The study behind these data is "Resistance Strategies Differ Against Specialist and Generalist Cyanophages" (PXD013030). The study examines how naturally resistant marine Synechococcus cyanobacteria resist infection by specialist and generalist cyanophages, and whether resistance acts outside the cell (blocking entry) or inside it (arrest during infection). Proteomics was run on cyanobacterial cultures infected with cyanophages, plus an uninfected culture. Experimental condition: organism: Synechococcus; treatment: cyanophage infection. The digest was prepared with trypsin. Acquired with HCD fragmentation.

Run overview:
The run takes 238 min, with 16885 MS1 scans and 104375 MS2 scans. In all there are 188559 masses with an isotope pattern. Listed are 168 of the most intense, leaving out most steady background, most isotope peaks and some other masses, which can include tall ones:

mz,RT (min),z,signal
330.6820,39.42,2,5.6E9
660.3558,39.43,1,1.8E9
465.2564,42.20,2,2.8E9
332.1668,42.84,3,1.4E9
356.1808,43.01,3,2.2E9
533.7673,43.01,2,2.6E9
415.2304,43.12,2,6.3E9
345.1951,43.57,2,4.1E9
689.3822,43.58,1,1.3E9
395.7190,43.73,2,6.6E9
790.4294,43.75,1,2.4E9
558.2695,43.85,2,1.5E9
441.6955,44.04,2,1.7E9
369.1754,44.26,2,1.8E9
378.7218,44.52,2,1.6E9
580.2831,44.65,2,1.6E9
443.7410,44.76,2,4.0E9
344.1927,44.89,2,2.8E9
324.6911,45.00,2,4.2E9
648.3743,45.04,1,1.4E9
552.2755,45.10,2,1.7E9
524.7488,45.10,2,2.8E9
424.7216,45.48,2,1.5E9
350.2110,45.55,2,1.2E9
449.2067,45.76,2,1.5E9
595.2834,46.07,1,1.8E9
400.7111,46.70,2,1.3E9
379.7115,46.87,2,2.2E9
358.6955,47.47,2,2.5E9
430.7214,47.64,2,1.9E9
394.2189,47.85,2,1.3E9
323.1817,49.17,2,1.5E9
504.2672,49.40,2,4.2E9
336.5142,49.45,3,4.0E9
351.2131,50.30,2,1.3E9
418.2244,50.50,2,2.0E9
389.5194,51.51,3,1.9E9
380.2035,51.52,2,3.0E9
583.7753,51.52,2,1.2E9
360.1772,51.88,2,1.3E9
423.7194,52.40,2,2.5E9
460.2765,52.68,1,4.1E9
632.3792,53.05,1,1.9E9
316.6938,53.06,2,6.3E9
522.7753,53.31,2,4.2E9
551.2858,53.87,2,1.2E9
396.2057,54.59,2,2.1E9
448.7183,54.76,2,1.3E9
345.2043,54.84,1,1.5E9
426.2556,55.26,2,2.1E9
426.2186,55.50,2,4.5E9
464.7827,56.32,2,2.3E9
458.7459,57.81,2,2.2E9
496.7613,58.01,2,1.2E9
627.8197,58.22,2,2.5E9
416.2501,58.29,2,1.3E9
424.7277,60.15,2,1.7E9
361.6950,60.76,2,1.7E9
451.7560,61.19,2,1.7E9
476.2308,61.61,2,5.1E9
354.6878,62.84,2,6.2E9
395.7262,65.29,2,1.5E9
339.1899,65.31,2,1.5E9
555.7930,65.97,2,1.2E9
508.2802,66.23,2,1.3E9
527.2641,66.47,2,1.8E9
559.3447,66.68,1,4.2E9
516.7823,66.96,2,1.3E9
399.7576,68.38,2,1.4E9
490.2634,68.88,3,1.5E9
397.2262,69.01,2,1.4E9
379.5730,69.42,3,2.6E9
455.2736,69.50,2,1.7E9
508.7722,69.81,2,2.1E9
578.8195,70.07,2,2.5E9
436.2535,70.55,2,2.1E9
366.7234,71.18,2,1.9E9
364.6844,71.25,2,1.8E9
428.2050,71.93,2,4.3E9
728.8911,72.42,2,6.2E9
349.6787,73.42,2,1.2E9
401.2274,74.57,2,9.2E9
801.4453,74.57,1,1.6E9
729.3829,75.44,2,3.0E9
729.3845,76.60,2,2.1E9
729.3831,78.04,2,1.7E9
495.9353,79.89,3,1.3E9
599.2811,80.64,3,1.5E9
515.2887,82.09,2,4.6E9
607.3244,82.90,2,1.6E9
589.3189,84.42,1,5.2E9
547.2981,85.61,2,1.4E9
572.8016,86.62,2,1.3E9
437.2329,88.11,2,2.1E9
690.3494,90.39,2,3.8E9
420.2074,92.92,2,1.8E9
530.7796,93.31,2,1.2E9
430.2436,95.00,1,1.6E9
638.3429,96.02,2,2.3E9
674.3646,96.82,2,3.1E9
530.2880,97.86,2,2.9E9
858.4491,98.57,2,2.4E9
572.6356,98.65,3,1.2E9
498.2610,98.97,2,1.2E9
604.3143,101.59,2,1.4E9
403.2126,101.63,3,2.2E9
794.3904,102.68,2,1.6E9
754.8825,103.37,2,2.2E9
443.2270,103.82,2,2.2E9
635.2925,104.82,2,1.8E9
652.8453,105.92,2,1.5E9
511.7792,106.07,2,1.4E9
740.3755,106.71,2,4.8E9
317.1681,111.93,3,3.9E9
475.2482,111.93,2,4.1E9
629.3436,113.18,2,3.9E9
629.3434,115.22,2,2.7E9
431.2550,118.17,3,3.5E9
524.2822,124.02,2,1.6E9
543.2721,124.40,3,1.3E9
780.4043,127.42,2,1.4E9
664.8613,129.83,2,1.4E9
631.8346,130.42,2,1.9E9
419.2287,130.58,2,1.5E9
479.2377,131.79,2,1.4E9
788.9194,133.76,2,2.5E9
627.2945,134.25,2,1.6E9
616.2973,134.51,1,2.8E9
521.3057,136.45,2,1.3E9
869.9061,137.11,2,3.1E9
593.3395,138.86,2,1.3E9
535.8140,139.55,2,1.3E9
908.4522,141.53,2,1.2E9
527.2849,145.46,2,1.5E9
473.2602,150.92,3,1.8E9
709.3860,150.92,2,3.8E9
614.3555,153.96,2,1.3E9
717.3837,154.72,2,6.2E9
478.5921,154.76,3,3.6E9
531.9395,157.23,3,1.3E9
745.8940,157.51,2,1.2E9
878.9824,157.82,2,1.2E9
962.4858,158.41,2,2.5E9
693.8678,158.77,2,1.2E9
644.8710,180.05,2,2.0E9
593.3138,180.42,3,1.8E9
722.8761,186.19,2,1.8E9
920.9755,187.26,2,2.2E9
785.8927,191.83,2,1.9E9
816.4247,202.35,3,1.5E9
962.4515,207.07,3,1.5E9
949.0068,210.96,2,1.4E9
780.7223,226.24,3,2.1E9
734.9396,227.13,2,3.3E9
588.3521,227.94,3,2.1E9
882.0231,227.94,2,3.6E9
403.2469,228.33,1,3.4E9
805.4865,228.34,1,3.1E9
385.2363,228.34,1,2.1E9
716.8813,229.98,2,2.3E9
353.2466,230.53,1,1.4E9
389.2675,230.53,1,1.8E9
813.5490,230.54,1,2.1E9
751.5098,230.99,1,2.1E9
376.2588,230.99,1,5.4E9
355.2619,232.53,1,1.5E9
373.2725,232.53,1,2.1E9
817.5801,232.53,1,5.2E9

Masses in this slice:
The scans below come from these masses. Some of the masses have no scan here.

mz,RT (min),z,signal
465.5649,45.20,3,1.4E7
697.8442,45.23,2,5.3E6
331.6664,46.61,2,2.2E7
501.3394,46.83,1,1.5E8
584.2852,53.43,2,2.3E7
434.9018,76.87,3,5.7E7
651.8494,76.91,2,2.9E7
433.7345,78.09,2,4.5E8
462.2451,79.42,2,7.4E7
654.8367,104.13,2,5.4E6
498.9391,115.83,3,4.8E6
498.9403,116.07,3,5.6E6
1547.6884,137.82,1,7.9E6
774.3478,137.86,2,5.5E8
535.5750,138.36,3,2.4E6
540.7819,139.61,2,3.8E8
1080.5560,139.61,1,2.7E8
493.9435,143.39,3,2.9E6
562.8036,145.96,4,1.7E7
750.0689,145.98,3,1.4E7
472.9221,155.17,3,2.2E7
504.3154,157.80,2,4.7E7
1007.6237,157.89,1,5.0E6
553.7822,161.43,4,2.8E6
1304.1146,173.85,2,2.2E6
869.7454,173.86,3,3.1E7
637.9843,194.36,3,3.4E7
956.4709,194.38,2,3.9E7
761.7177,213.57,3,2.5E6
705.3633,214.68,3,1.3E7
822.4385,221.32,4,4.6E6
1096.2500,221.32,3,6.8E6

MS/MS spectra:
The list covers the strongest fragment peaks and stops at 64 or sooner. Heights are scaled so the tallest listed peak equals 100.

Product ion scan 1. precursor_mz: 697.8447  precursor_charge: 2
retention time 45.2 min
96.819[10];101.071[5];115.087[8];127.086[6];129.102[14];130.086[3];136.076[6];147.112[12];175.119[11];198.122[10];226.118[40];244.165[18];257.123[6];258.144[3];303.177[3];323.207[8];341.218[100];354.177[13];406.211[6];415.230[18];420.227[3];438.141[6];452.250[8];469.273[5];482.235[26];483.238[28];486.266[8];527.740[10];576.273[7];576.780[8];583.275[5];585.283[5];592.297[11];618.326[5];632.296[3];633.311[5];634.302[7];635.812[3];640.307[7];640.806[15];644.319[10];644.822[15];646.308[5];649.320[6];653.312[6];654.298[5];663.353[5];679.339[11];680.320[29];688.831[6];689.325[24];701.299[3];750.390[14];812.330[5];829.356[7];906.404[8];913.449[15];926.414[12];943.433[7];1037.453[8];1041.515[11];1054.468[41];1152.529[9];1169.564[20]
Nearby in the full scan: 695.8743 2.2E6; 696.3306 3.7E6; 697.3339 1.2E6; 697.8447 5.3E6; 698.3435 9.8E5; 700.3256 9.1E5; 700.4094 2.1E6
Proposed sequence: PQQQYSGHQPPK (prob. 0.99)
Assignments: imm. Q = 101.07 | y1-18 = 129.10 | y1-17 = 130.09 | imm. Y = 136.08 | y1 = 147.11 | a2 = 198.12 | b2 = 226.12 | y2 = 244.17 | internal QQ = 257.12 | y3-18 = 323.21 | y3 = 341.22 | b3 = 354.18 | y4-17 = 452.25 | y4 = 469.27 | b4 = 482.24 | b9^2 = 527.74 | b10^2 = 576.27 | y10-17^2 = 576.78 | y10^2 = 585.28 | y11-18^2 = 640.31 | y11-17^2 = 640.81 | y11^2 = 649.32 | y6 = 663.35 | precursor-18^2 = 688.83 | precursor-17^2 = 689.33 | y7 = 750.39 | y8 = 913.45 | b8 = 926.41 | b9-17 = 1037.45 | y9 = 1041.52 | b9 = 1054.47 | y10-17 = 1152.53 | y10 = 1169.56

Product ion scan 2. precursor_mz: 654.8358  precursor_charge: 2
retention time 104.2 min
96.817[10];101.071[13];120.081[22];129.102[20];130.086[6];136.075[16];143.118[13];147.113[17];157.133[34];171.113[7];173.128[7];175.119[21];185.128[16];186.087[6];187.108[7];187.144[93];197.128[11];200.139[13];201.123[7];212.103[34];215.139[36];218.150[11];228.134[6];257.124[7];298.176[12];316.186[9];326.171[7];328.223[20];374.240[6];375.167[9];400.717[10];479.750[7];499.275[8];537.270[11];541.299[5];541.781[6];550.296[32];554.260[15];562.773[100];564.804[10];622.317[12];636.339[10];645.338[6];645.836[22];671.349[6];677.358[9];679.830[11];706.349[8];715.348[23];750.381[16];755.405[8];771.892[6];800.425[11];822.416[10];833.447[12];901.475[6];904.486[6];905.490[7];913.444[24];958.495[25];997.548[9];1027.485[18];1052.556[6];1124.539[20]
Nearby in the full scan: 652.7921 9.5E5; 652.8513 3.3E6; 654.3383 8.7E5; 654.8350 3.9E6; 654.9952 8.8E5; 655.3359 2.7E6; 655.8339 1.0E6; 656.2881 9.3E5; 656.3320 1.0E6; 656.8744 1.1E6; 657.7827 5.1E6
Proposed sequence: AIPNYNVM(diox)GVAK (prob. 0.90)
Assignments: y1-18 = 129.10 | y1-17 = 130.09 | imm. Y = 136.08 | y1 = 147.11 | a2 = 157.13 | b2 = 185.13 | y2-18 = 200.14 | y2-17 = 201.12 | y2 = 218.15 | internal GVA = 228.13 | y4 = 374.24 | internal PNY = 375.17 | y5 = 537.27 | y10-17^2 = 554.26 | y10^2 = 562.77 | y6 = 636.34 | y7 = 750.38 | y8 = 913.44 | y9 = 1027.49 | y10 = 1124.54

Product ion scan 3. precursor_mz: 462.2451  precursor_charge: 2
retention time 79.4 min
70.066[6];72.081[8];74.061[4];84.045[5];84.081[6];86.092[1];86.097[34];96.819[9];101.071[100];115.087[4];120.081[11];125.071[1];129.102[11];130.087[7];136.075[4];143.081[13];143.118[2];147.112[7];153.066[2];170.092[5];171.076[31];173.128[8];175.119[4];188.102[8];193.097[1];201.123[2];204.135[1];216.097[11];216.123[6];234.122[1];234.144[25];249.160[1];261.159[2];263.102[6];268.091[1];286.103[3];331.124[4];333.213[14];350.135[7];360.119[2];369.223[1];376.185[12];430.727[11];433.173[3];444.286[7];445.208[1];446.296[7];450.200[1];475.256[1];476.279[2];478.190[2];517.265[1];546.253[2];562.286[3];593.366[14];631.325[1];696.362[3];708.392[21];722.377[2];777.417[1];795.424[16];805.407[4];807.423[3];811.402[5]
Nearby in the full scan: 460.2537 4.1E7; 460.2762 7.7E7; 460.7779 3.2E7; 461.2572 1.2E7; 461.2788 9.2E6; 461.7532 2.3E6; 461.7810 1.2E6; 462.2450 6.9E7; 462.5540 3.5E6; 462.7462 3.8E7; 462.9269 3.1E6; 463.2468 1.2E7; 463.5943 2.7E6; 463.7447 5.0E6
Proposed sequence: (cam)-ASDFLVSK (prob. 0.85)
Assignments: imm. V = 72.08 | imm. K-17 = 84.08 | imm. L/I = 86.10 | a1 = 101.07 | imm. F = 120.08 | y1-18 = 129.10 | y1-17 = 130.09 | y1 = 147.11 | a2 = 188.10 | b2 = 216.10 | y2 = 234.14 | internal FL = 261.16 | internal DF = 263.10 | b3 = 331.12 | y3 = 333.21 | internal SDF = 350.14 | internal DFL = 376.19 | y4 = 446.30 | a4 = 450.20 | internal DFLV = 475.26 | b4 = 478.19 | y5 = 593.37 | y6 = 708.39 | y7-18 = 777.42 | y7 = 795.42

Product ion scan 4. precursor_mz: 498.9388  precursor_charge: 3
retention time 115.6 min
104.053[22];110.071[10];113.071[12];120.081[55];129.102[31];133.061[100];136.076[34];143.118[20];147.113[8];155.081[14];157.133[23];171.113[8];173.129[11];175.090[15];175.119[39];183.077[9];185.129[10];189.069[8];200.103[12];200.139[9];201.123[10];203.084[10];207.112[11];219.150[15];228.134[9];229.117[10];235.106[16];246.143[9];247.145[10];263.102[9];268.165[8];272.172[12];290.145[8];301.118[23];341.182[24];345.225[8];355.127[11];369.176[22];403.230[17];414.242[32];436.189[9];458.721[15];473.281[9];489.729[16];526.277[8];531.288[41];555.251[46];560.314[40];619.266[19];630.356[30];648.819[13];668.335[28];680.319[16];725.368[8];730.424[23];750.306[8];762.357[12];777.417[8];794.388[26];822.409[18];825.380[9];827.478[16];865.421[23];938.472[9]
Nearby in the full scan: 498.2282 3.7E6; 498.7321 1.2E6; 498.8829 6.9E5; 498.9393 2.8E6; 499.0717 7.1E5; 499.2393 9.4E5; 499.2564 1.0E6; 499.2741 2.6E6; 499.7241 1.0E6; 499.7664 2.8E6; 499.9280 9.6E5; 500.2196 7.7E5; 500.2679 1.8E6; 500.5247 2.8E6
Proposed sequence: GREPDLPGISQAVR (prob. 0.99)
Assignments: y1 = 175.12 | internal LPG = 268.17 | y3 = 345.23 | y8^2 = 414.24 | y4 = 473.28 | b5 = 555.25 | y5 = 560.31 | b6 = 668.34 | y7 = 730.42 | b8 = 822.41 | y8 = 827.48

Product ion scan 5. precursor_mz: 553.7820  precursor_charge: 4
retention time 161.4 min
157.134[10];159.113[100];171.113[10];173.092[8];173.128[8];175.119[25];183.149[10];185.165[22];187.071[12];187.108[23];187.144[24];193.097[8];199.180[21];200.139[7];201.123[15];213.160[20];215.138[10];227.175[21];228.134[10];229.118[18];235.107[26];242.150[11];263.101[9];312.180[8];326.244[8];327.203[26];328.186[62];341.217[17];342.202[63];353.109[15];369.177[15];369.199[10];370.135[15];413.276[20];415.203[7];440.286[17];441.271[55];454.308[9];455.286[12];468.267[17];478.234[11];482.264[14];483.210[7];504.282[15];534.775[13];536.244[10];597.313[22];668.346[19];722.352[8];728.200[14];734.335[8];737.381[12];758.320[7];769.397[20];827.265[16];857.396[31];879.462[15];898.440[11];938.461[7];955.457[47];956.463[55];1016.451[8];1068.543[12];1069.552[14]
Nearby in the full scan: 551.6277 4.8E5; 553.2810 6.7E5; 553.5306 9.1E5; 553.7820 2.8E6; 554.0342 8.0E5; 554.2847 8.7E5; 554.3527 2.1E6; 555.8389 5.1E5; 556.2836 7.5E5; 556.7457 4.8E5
Proposed sequence: SVFIDHGMGVVIGETAEVGHR with an M+2 precursor (prob. 0.99)
Assignments: a2 = 159.11 | y1 = 175.12 | b2 = 187.11 | y2 = 312.18 | y3 = 369.20 | y4 = 468.27 | y9^2 = 478.23 | y10^2 = 534.78 | y5 = 597.31 | y6 = 668.35 | y7 = 769.40 | y8 = 898.44 | y9 = 955.46 | y9 13C = 956.46 | y10 = 1068.54 | y10 13C = 1069.55

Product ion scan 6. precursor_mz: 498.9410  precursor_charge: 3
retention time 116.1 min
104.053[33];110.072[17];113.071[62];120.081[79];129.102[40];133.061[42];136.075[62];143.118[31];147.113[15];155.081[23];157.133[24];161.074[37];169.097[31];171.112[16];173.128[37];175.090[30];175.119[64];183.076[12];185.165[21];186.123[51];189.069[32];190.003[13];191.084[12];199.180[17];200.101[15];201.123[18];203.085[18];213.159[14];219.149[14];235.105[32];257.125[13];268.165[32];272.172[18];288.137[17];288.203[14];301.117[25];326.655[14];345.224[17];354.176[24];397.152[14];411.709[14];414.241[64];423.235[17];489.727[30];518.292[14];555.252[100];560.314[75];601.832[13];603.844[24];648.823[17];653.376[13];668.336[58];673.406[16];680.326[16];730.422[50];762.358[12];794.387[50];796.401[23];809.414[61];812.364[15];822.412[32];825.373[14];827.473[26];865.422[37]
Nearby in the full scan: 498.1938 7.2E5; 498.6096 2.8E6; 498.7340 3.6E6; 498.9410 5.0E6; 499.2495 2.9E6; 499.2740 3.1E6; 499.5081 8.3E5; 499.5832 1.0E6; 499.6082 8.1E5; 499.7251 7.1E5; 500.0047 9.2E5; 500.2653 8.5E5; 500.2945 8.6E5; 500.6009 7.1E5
The same precursor as scan 4. The peaks in common include scan 4's b6, b8, y1, y3, y5, y7, y8 and y8^2.
Proposed sequence: GREPDLPGISQAVR (prob. 0.99)
Assignments: y1 = 175.12 | internal LPG = 268.17 | y3 = 345.22 | b8^2 = 411.71 | y8^2 = 414.24 | b5 = 555.25 | y5 = 560.31 | b6 = 668.34 | y7 = 730.42 | b8 = 822.41 | y8 = 827.47

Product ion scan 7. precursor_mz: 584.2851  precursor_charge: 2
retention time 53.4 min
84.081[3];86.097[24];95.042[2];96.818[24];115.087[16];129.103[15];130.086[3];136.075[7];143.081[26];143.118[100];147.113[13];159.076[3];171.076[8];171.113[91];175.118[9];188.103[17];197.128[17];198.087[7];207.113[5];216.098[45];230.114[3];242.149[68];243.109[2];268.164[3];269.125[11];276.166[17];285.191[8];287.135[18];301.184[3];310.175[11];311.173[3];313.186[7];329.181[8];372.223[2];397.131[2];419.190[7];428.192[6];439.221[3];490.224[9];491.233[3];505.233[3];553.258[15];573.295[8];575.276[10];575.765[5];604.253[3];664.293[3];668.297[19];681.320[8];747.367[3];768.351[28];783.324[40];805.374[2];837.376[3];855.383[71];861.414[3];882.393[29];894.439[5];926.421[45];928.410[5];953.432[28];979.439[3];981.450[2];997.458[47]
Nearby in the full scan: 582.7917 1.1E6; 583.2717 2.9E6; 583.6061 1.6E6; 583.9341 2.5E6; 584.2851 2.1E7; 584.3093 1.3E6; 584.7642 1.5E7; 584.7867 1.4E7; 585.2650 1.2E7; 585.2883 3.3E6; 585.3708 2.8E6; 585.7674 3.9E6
Proposed sequence: GLAASSQNEYK (prob. 0.99)
Assignments: imm. K-17 = 84.08 | imm. L/I = 86.10 | internal AA-28 = 115.09 | y1-18 = 129.10 | y1-17 = 130.09 | imm. Y = 136.08 | internal AA = 143.08 | a2 = 143.12 | y1 = 147.11 | internal AS = 159.08 | b2 = 171.11 | internal AAS = 230.11 | b3 = 242.15 | internal QN = 243.11 | a4 = 285.19 | y2 = 310.18 | b4 = 313.19 | y7-18^2 = 419.19 | y7^2 = 428.19 | y3 = 439.22 | y9-18^2 = 490.22 | y4 = 553.26 | precursor-18^2 = 575.28 | y5-17 = 664.29 | y5 = 681.32 | y6 = 768.35 | y7-18 = 837.38 | y7 = 855.38 | y8 = 926.42 | y9-18 = 979.44 | y9 = 997.46
Probable co-eluting peptide: NTAVDYNDTR, 2+, precursor 584.76. Ions: y1 = 175.12 | b2 = 216.10 | y2 = 276.17 | b3 = 287.14 | y4 = 505.23 | y5 = 668.30 | y6 = 783.32 | y7 = 882.39 | y8 = 953.43

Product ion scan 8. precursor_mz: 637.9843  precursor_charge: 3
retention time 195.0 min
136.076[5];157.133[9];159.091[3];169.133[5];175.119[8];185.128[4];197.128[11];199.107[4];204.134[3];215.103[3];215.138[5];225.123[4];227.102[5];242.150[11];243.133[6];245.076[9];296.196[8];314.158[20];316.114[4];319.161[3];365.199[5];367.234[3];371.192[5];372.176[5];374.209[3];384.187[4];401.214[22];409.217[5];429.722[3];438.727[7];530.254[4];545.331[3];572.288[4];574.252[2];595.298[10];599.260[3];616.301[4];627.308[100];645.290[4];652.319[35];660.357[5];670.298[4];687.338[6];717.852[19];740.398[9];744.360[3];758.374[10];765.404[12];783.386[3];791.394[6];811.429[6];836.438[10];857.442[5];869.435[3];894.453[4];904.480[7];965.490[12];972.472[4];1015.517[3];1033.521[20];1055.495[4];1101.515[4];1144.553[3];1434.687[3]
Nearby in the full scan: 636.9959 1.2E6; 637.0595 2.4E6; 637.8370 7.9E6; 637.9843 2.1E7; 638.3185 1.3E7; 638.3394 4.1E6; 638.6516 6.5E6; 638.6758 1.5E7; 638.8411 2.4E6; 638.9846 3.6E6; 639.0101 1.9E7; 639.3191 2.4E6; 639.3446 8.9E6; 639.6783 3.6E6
Proposed sequence: IEELMAAVDEAIPEPER (prob. 0.99)
Assignments: internal AI-28 = 157.13 | y1 = 175.12 | internal AI = 185.13 | internal PE-28 = 199.11 | internal VD = 215.10 | a2 = 215.14 | b2-18 = 225.12 | internal PE = 227.10 | internal AAV = 242.15 | b2 = 243.13 | internal DE = 245.08 | y5^2 = 314.16 | internal DEA = 316.11 | b3 = 372.18 | y3-17 = 384.19 | y3 = 401.21 | y4 = 530.25 | b5 = 616.30 | y5 = 627.31 | b6 = 687.34 | y6 = 740.40 | b7 = 758.37 | y7 = 811.43 | b8 = 857.44 | b9 = 972.47 | y9 = 1055.50 | b10 = 1101.52

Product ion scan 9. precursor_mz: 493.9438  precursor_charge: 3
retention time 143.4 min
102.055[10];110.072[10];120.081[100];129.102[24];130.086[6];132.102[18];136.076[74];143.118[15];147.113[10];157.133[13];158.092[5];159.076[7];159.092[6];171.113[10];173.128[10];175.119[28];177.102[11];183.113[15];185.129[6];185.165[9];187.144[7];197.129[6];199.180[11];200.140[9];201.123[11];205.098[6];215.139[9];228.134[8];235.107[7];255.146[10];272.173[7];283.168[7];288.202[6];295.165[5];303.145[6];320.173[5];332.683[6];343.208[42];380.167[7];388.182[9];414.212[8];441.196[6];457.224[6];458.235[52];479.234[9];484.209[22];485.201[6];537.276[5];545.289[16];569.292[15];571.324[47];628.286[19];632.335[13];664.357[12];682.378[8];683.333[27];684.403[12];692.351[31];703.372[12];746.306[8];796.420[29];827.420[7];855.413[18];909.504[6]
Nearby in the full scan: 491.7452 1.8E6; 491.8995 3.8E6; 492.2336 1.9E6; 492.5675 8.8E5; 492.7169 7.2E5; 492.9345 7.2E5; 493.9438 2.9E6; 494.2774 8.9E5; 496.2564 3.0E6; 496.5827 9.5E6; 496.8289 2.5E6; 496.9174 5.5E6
Proposed sequence: (cam)-GIKPDDILLDAPR (prob. 0.35); or GIK(cam)PDDILLDAPR (prob. 0.15); or GIKPDD(cam)ILLDAPR (prob. 0.10); or GIKPD(cam)DILLDAPR (prob. 0.10)
Assignments under the best match: y1-17 = 158.09 | y1 = 175.12 | a2 = 200.14 | b2 = 228.13 | y2-17 = 255.15 | y2 = 272.17 | y3 = 343.21 | internal PDDI = 441.20 | y4 = 458.24 | y5 = 571.32 | b6 = 683.33 | y6 = 684.40 | b7 = 796.42 | b8 = 909.50

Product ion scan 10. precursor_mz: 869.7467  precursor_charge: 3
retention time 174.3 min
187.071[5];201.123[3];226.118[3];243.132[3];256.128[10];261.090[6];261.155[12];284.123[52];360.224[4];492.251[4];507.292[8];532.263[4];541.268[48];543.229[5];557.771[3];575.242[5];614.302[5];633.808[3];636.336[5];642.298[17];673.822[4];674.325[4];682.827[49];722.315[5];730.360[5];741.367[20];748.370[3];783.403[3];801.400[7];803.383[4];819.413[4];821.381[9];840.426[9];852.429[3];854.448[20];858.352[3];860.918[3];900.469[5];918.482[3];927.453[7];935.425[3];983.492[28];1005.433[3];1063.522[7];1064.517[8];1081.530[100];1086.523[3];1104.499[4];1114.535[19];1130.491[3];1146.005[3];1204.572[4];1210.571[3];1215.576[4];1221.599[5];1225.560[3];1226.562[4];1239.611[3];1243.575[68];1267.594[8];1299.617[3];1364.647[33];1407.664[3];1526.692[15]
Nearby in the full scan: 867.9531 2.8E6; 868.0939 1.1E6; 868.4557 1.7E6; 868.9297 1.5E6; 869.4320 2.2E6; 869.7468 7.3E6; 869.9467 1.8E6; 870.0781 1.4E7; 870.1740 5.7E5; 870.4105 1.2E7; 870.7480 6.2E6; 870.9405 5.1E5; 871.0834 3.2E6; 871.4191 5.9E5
Proposed sequence: GQYGHVVIEMEPGEPGSGFEFVNK (prob. 0.99)
Assignments: internal GE = 187.07 | internal IE = 243.13 | internal EM = 261.09 | y2 = 261.16 | internal EPG = 284.12 | y3 = 360.22 | b9^2 = 492.25 | y4 = 507.29 | y10-18^2 = 532.26 | y10^2 = 541.27 | b5 = 543.23 | b10^2 = 557.77 | internal PGSGFE = 575.24 | a6 = 614.30 | y5 = 636.34 | b6 = 642.30 | y13-18^2 = 673.82 | y13-18^2 13C = 674.33 | y13^2 = 682.83 | b7 = 741.37 | y6 = 783.40 | y7 = 840.43 | b8 = 854.45 | y8 = 927.45 | b9 = 983.49 | y10-18 = 1063.52 | y10-18 13C = 1064.52 | y10 = 1081.53 | b10 = 1114.54 | y11 = 1210.57 | a11 = 1215.58 | b11-18 = 1225.56 | b11-18 13C = 1226.56 | b11 = 1243.58 | y12 = 1267.59 | y13 = 1364.65 | b14 = 1526.69

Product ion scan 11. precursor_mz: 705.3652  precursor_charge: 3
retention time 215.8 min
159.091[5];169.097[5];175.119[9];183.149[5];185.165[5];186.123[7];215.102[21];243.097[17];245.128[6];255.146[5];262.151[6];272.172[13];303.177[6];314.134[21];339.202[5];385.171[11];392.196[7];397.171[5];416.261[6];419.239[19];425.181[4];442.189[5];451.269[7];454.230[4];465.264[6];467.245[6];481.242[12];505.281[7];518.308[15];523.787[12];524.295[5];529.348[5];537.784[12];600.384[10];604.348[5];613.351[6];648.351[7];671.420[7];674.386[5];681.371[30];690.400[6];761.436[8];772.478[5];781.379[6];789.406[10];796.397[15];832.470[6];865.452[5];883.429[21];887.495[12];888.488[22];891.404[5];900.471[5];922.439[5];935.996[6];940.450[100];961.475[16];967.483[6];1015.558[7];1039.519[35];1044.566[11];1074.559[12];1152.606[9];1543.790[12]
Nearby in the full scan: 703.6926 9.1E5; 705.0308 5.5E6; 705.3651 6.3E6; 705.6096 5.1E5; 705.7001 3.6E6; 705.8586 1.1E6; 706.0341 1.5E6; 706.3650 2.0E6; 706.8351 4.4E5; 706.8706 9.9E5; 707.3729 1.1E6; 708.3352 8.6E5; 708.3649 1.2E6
Proposed sequence: WLDSADSLPLQDTAALIGAR with an M+1 precursor (prob. 0.90)
Assignments: imm. W = 159.09 | y1 = 175.12 | a2 = 272.17 | y3 = 303.18 | y4 = 416.26 | y5 = 529.35 | y6 = 600.38 | y12-18^2 = 604.35 | y12^2 = 613.35 | y7 = 671.42 | y8 = 772.48 | y9 = 887.50 | y10 = 1015.56

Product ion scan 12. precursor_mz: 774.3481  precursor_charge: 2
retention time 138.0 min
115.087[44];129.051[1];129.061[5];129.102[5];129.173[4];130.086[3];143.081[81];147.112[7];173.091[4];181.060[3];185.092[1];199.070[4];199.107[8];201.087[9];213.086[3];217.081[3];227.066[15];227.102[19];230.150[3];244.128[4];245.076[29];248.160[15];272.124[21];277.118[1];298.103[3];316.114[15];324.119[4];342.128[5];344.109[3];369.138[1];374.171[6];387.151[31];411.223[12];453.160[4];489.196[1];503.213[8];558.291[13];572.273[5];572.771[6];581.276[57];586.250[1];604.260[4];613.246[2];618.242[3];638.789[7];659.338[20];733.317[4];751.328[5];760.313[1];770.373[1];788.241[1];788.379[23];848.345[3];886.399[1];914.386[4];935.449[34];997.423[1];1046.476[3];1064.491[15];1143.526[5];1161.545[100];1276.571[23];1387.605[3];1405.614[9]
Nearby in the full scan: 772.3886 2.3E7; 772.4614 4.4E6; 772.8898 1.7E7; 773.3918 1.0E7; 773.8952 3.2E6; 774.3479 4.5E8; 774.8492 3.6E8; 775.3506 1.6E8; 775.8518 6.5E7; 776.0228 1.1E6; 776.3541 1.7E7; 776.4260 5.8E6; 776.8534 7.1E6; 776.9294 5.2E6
Proposed sequence: AAEDPEFETFYTK (prob. 0.99)
Assignments: a2 = 115.09 | y1-18 = 129.10 | y1-17 = 130.09 | b2 = 143.08 | y1 = 147.11 | internal AE-28 = 173.09 | internal DP-28 = 185.09 | internal PE-28 = 199.11 | internal AE = 201.09 | internal DP = 213.09 | internal ED-28 = 217.08 | internal ED-18 = 227.07 | internal PE = 227.10 | y2-18 = 230.15 | a3 = 244.13 | internal ED = 245.08 | y2 = 248.16 | b3 = 272.12 | internal EF = 277.12 | internal AED-18 = 298.10 | internal AED = 316.11 | internal EDP-18 = 324.12 | internal EDP = 342.13 | b4-18 = 369.14 | internal PEF = 374.17 | b4 = 387.15 | y3 = 411.22 | internal DPEF = 489.20 | internal PEFE = 503.21 | y4 = 558.29 | y9-18^2 = 572.27 | y9-18^2 13C = 572.77 | y9^2 = 581.28 | internal PEFET = 604.26 | b6 = 613.25 | y10^2 = 638.79 | y5 = 659.34 | internal PEFETF = 751.33 | b7 = 760.31 | y6-18 = 770.37 | y6 = 788.38 | y7 = 935.45 | y8-18 = 1046.48 | y8 = 1064.49 | y9-18 = 1143.53 | y9 = 1161.55 | y10 = 1276.57 | y11-18 = 1387.61 | y11 = 1405.61

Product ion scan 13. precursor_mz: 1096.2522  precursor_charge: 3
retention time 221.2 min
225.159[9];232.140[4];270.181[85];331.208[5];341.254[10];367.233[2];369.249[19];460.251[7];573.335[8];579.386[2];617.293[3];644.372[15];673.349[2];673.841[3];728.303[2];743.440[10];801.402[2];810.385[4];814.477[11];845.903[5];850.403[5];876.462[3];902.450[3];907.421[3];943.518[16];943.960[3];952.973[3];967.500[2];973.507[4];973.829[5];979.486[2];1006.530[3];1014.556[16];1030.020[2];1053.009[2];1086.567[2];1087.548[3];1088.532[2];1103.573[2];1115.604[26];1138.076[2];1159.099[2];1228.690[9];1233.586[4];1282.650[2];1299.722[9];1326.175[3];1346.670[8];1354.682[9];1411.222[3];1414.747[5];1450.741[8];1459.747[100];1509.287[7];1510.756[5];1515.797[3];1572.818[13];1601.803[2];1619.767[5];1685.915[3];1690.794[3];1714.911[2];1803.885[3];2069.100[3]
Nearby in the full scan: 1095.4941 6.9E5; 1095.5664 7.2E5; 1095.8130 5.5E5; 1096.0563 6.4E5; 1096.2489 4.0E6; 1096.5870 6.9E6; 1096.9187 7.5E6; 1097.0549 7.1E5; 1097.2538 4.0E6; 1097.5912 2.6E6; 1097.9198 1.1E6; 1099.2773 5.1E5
Proposed sequence: GVIVPLGSTEQHGPTGAIGTDALTAEAVALEVGR (prob. 0.99)
Assignments: y2 = 232.14 | b3 = 270.18 | y3 = 331.21 | a4 = 341.25 | internal VPLG = 367.23 | b4 = 369.25 | y4 = 460.25 | y5 = 573.34 | b6 = 579.39 | y6 = 644.37 | y7 = 743.44 | y8 = 814.48 | y9 = 943.52 | y21^2 = 1006.53 | y10 = 1014.56 | b22^2 = 1030.02 | b23^2 = 1086.57 | y23^2 = 1103.57 | y11 = 1115.60 | y24-17^2 = 1159.10 | y12 = 1228.69 | y26^2 = 1282.65 | y13 = 1299.72 | y27^2 = 1326.18 | y28^2 = 1354.68 | y29^2 = 1411.22 | y14 = 1414.75 | y30-18^2 = 1450.74 | y30^2 = 1459.75 | y31^2 = 1509.29 | y15 = 1515.80 | y16 = 1572.82 | y17 = 1685.92 | b18 = 1714.91 | y22 = 2069.10

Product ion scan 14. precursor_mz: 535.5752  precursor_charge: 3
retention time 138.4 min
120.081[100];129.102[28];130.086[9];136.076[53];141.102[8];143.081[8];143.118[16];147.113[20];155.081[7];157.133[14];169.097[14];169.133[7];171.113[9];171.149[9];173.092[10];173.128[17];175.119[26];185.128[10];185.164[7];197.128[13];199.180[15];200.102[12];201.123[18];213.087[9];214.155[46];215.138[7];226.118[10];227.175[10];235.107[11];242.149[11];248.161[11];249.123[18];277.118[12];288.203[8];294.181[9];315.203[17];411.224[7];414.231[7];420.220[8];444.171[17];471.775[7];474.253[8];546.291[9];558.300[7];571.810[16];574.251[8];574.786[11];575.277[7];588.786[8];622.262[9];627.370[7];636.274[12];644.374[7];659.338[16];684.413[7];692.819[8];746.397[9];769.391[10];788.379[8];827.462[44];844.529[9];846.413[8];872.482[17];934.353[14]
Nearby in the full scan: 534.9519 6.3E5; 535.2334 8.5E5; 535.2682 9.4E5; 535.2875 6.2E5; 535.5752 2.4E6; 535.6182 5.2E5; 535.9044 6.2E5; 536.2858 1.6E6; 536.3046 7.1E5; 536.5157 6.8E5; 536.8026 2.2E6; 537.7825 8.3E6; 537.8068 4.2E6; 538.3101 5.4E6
Compared with scan 12, this peptide measures about 57.02 Da heavier. The peaks in common include that scan's y1, y2, y3, y5 and y6. Shifted by that mass: that scan's b2 to 200.10, b4 to 444.17.
Proposed sequence: (cam)-AAEDPEFETFYTK (prob. 0.65)
Assignments: imm. F = 120.08 | y1-18 = 129.10 | y1-17 = 130.09 | imm. Y = 136.08 | y1 = 147.11 | b2 = 200.10 | y2 = 248.16 | y3 = 411.22 | b4 = 444.17 | y5 = 659.34 | y6 = 788.38

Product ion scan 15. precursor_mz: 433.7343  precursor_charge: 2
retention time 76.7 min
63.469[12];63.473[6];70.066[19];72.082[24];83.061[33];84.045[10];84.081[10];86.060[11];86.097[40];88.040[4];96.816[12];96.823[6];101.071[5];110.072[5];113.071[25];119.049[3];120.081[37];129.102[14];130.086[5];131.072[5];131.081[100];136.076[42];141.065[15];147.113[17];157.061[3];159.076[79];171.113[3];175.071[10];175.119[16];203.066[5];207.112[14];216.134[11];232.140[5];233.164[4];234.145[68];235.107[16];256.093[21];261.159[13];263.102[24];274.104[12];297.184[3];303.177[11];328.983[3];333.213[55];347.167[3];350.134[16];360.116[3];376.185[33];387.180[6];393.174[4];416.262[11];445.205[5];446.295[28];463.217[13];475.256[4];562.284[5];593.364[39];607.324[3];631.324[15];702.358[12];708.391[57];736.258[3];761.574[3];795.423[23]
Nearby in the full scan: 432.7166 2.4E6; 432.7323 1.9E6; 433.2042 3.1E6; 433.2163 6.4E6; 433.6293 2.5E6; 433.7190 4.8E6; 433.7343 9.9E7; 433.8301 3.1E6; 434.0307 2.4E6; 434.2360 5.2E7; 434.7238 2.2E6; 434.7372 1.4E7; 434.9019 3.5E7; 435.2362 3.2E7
Relative to scan 3, this peptide measures about 57.02 Da lighter. Recurring here: scan 3's y1, y2, y3, y4, y5, y6 and y7. Shifted by that mass: scan 3's b2 to 159.08, b3 to 274.10.
Proposed sequence: ASDFLVSK (prob. 0.99)
Assignments: imm. V = 72.08 | imm. K-17 = 84.08 | imm. L/I = 86.10 | imm. D = 88.04 | imm. F = 120.08 | y1-18 = 129.10 | y1-17 = 130.09 | a2 = 131.08 | b2-18 = 141.07 | y1 = 147.11 | b2 = 159.08 | internal SD-28 = 175.07 | internal SD = 203.07 | y2-18 = 216.13 | internal FL-28 = 233.16 | y2 = 234.15 | internal DF-28 = 235.11 | b3-18 = 256.09 | internal FL = 261.16 | internal DF = 263.10 | b3 = 274.10 | y5^2 = 297.18 | y3 = 333.21 | internal SDF = 350.13 | internal DFL = 376.19 | y4 = 446.30 | internal SDFL = 463.22 | internal DFLV = 475.26 | y5 = 593.36 | y6 = 708.39 | y7 = 795.42

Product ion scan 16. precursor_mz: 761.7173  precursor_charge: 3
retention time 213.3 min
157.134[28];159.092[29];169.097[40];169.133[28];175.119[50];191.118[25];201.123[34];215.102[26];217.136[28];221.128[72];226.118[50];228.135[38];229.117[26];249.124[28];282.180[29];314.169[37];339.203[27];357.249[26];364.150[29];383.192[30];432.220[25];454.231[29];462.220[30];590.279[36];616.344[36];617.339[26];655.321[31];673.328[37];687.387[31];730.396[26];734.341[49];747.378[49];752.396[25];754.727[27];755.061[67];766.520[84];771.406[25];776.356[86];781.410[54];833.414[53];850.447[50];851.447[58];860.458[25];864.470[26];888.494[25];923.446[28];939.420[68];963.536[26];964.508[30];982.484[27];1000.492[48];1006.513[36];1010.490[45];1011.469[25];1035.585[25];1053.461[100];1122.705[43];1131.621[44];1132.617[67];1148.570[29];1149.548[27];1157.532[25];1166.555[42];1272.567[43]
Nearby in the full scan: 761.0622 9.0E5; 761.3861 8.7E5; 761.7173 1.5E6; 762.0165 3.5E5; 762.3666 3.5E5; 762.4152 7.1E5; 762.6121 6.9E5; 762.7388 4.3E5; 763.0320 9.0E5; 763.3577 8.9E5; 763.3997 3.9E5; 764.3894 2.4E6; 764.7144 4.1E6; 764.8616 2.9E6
Proposed sequence: no peptide assigned

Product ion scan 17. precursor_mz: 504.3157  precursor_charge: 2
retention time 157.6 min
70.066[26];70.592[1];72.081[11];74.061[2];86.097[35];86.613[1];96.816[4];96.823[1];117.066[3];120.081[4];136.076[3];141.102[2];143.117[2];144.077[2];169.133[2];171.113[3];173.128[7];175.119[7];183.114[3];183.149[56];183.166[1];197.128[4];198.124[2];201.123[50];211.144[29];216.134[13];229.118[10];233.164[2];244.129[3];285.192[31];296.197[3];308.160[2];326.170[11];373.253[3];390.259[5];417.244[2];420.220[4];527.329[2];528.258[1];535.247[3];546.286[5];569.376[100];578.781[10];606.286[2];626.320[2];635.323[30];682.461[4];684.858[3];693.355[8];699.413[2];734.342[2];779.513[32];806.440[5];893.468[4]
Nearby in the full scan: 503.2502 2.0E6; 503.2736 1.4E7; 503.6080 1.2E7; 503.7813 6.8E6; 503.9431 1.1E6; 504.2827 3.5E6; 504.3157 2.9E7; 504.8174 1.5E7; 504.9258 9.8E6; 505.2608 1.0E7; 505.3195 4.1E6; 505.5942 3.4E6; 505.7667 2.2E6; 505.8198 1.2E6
Proposed sequence: DLPIPVVVR (prob. 0.99)
Assignments: imm. P = 70.07 | imm. V = 72.08 | imm. L/I = 86.10 | internal PV-28 = 169.13 | y1 = 175.12 | internal LP-28 = 183.15 | internal PV = 197.13 | a2 = 201.12 | internal LP = 211.14 | b2 = 229.12 | y5^2 = 285.19 | internal PVV = 296.20 | b3-18 = 308.16 | b3 = 326.17 | y3 = 373.25 | y7^2 = 390.26 | y5 = 569.38 | y6 = 682.46 | y7 = 779.51

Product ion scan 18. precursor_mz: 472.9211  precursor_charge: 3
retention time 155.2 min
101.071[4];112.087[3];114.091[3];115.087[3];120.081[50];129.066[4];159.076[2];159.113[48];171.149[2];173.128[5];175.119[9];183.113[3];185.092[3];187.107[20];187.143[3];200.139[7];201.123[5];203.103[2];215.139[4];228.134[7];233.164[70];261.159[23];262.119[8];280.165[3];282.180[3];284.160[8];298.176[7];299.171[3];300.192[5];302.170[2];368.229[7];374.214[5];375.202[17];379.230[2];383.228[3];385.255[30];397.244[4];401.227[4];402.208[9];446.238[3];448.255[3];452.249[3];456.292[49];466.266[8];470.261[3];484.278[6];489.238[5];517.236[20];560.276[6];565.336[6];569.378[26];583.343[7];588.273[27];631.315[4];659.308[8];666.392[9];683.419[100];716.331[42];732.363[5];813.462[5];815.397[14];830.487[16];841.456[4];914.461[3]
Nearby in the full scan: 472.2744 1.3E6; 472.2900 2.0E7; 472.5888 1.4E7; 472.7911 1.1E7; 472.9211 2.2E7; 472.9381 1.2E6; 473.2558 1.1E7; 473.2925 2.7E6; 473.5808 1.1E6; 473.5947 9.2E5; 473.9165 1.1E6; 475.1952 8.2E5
Proposed sequence: none found
Several fragments fit a peptide of similar m/z: LFNLAPLR, 2+, precursor 472.29. Ions: y1 = 175.12 | b2 = 261.16 | b3 = 375.20 | y3 = 385.26 | y4 = 456.29 | y5 = 569.38 | y6 = 683.42 | y7 = 830.49

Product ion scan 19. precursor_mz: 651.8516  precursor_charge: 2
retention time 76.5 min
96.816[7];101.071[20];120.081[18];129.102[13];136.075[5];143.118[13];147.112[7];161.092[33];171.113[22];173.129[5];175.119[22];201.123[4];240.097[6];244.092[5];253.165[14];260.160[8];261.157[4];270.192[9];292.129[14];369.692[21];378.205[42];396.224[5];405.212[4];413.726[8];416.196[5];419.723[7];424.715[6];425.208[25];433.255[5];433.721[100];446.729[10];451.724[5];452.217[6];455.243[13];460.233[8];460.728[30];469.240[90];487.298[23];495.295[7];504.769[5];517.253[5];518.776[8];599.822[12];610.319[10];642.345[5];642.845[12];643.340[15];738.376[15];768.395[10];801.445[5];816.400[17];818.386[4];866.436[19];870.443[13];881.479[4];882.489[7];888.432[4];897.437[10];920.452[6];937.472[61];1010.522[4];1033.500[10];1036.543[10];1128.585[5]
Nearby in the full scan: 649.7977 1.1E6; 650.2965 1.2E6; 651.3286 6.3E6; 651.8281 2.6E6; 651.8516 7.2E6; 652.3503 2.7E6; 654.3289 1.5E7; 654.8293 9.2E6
Proposed sequence: LRYPGNDAIQR (prob. 0.90)
Assignments: imm. Q = 101.07 | imm. Y = 136.08 | y1 = 175.12 | b2-17 = 253.17 | b2 = 270.19 | b3 = 433.26 | y4 = 487.30 | y9^2 = 517.25 | precursor-18^2 = 642.85 | precursor-17^2 = 643.34 | b7 = 816.40 | y8 = 870.44 | y9 = 1033.50 | b10 = 1128.59

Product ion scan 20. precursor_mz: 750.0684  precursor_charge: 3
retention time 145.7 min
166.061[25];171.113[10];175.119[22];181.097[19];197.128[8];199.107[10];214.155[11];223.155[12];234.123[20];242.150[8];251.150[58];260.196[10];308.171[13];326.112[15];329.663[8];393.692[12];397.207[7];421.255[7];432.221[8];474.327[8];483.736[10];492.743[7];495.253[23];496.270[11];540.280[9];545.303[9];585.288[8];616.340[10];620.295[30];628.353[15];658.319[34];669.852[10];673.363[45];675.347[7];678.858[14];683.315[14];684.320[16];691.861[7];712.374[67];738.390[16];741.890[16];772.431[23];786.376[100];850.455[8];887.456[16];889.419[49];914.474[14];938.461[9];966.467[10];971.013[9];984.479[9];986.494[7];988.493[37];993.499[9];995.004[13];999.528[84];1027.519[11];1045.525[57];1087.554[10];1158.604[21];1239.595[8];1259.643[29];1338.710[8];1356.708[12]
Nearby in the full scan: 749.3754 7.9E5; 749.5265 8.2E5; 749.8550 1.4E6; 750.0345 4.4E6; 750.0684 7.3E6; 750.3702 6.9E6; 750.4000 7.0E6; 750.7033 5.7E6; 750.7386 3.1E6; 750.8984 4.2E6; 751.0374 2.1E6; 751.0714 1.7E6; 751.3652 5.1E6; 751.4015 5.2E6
Proposed sequence: IHGLEQSLDQGPLDRDTLIK (prob. 0.90)
Assignments: a2 = 223.16 | b2 = 251.15 | y2 = 260.20 | b3 = 308.17 | b4 = 421.26 | y4 = 474.33 | y11^2 = 628.35 | y19^3 = 712.37 | y16^2 = 914.47 | b17^2 = 938.46 | y17^2 = 971.01 | b18-17^2 = 986.49 | b9 = 993.50 | b18^2 = 995.00 | y18^2 = 999.53

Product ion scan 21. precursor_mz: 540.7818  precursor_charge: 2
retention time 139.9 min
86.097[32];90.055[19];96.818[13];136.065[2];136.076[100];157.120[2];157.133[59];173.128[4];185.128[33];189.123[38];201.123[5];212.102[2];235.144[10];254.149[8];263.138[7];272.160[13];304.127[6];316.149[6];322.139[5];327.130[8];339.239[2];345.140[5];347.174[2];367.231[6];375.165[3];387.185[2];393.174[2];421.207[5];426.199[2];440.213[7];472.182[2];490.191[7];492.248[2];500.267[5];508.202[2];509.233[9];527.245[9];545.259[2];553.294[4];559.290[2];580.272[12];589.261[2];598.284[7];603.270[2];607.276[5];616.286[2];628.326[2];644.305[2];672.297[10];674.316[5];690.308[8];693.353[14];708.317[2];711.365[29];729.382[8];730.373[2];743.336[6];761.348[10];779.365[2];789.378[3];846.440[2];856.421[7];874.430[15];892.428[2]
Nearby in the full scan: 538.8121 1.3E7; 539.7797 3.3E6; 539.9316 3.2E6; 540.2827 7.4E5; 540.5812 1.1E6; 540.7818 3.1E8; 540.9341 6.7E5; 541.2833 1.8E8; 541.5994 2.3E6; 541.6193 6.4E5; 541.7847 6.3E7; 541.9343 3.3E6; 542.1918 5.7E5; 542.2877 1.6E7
Proposed sequence: ALSIDAGTYVA (prob. 0.99)
Assignments: imm. L/I = 86.10 | y1 = 90.06 | imm. Y = 136.08 | a2 = 157.13 | internal LS-28 = 173.13 | b2 = 185.13 | y2 = 189.12 | internal LS = 201.12 | internal YV-28 = 235.14 | b3-18 = 254.15 | internal YV = 263.14 | b3 = 272.16 | internal GTY-18 = 304.13 | internal SID = 316.15 | internal GTY = 322.14 | internal DAGT = 345.14 | b4-18 = 367.23 | internal SIDA = 387.19 | internal AGTY = 393.17 | internal GTYV = 421.21 | y5-18 = 492.25 | b5 = 500.27 | b6-18 = 553.29 | b7 = 628.33 | b8-18 = 711.37 | b8 = 729.38 | b9-18 = 874.43 | b9 = 892.43

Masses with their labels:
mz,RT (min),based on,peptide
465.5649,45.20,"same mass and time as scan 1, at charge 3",PQQQYSGHQPPK
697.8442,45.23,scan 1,PQQQYSGHQPPK
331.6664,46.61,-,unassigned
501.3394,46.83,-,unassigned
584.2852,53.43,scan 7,GLAASSQNEYK
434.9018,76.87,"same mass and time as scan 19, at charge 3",LRYPGNDAIQR
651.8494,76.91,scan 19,LRYPGNDAIQR
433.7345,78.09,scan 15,ASDFLVSK
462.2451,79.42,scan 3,(cam)-ASDFLVSK
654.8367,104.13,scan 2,AIPNYNVM(diox)GVAK
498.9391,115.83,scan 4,GREPDLPGISQAVR
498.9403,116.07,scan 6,GREPDLPGISQAVR
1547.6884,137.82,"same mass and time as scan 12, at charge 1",AAEDPEFETFYTK
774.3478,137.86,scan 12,AAEDPEFETFYTK
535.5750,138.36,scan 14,(cam)-AAEDPEFETFYTK (uncertain)
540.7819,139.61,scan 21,ALSIDAGTYVA
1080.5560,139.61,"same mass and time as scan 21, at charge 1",ALSIDAGTYVA
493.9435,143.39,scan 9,(cam)-GIKPDDILLDAPR (only a guess)
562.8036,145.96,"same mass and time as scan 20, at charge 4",IHGLEQSLDQGPLDRDTLIK
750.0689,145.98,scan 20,IHGLEQSLDQGPLDRDTLIK
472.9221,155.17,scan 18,unassigned
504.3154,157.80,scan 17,DLPIPVVVR
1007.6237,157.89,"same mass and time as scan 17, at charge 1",DLPIPVVVR
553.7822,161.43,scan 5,SVFIDHGMGVVIGETAEVGHR with an M+2 precursor
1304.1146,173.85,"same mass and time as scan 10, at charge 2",GQYGHVVIEMEPGEPGSGFEFVNK
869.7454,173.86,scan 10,GQYGHVVIEMEPGEPGSGFEFVNK
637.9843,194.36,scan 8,IEELMAAVDEAIPEPER
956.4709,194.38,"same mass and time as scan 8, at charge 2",IEELMAAVDEAIPEPER
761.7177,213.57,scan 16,unassigned
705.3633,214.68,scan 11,WLDSADSLPLQDTAALIGAR with an M+1 precursor
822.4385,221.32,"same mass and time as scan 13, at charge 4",GVIVPLGSTEQHGPTGAIGTDALTAEAVALEVGR
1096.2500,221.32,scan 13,GVIVPLGSTEQHGPTGAIGTDALTAEAVALEVGR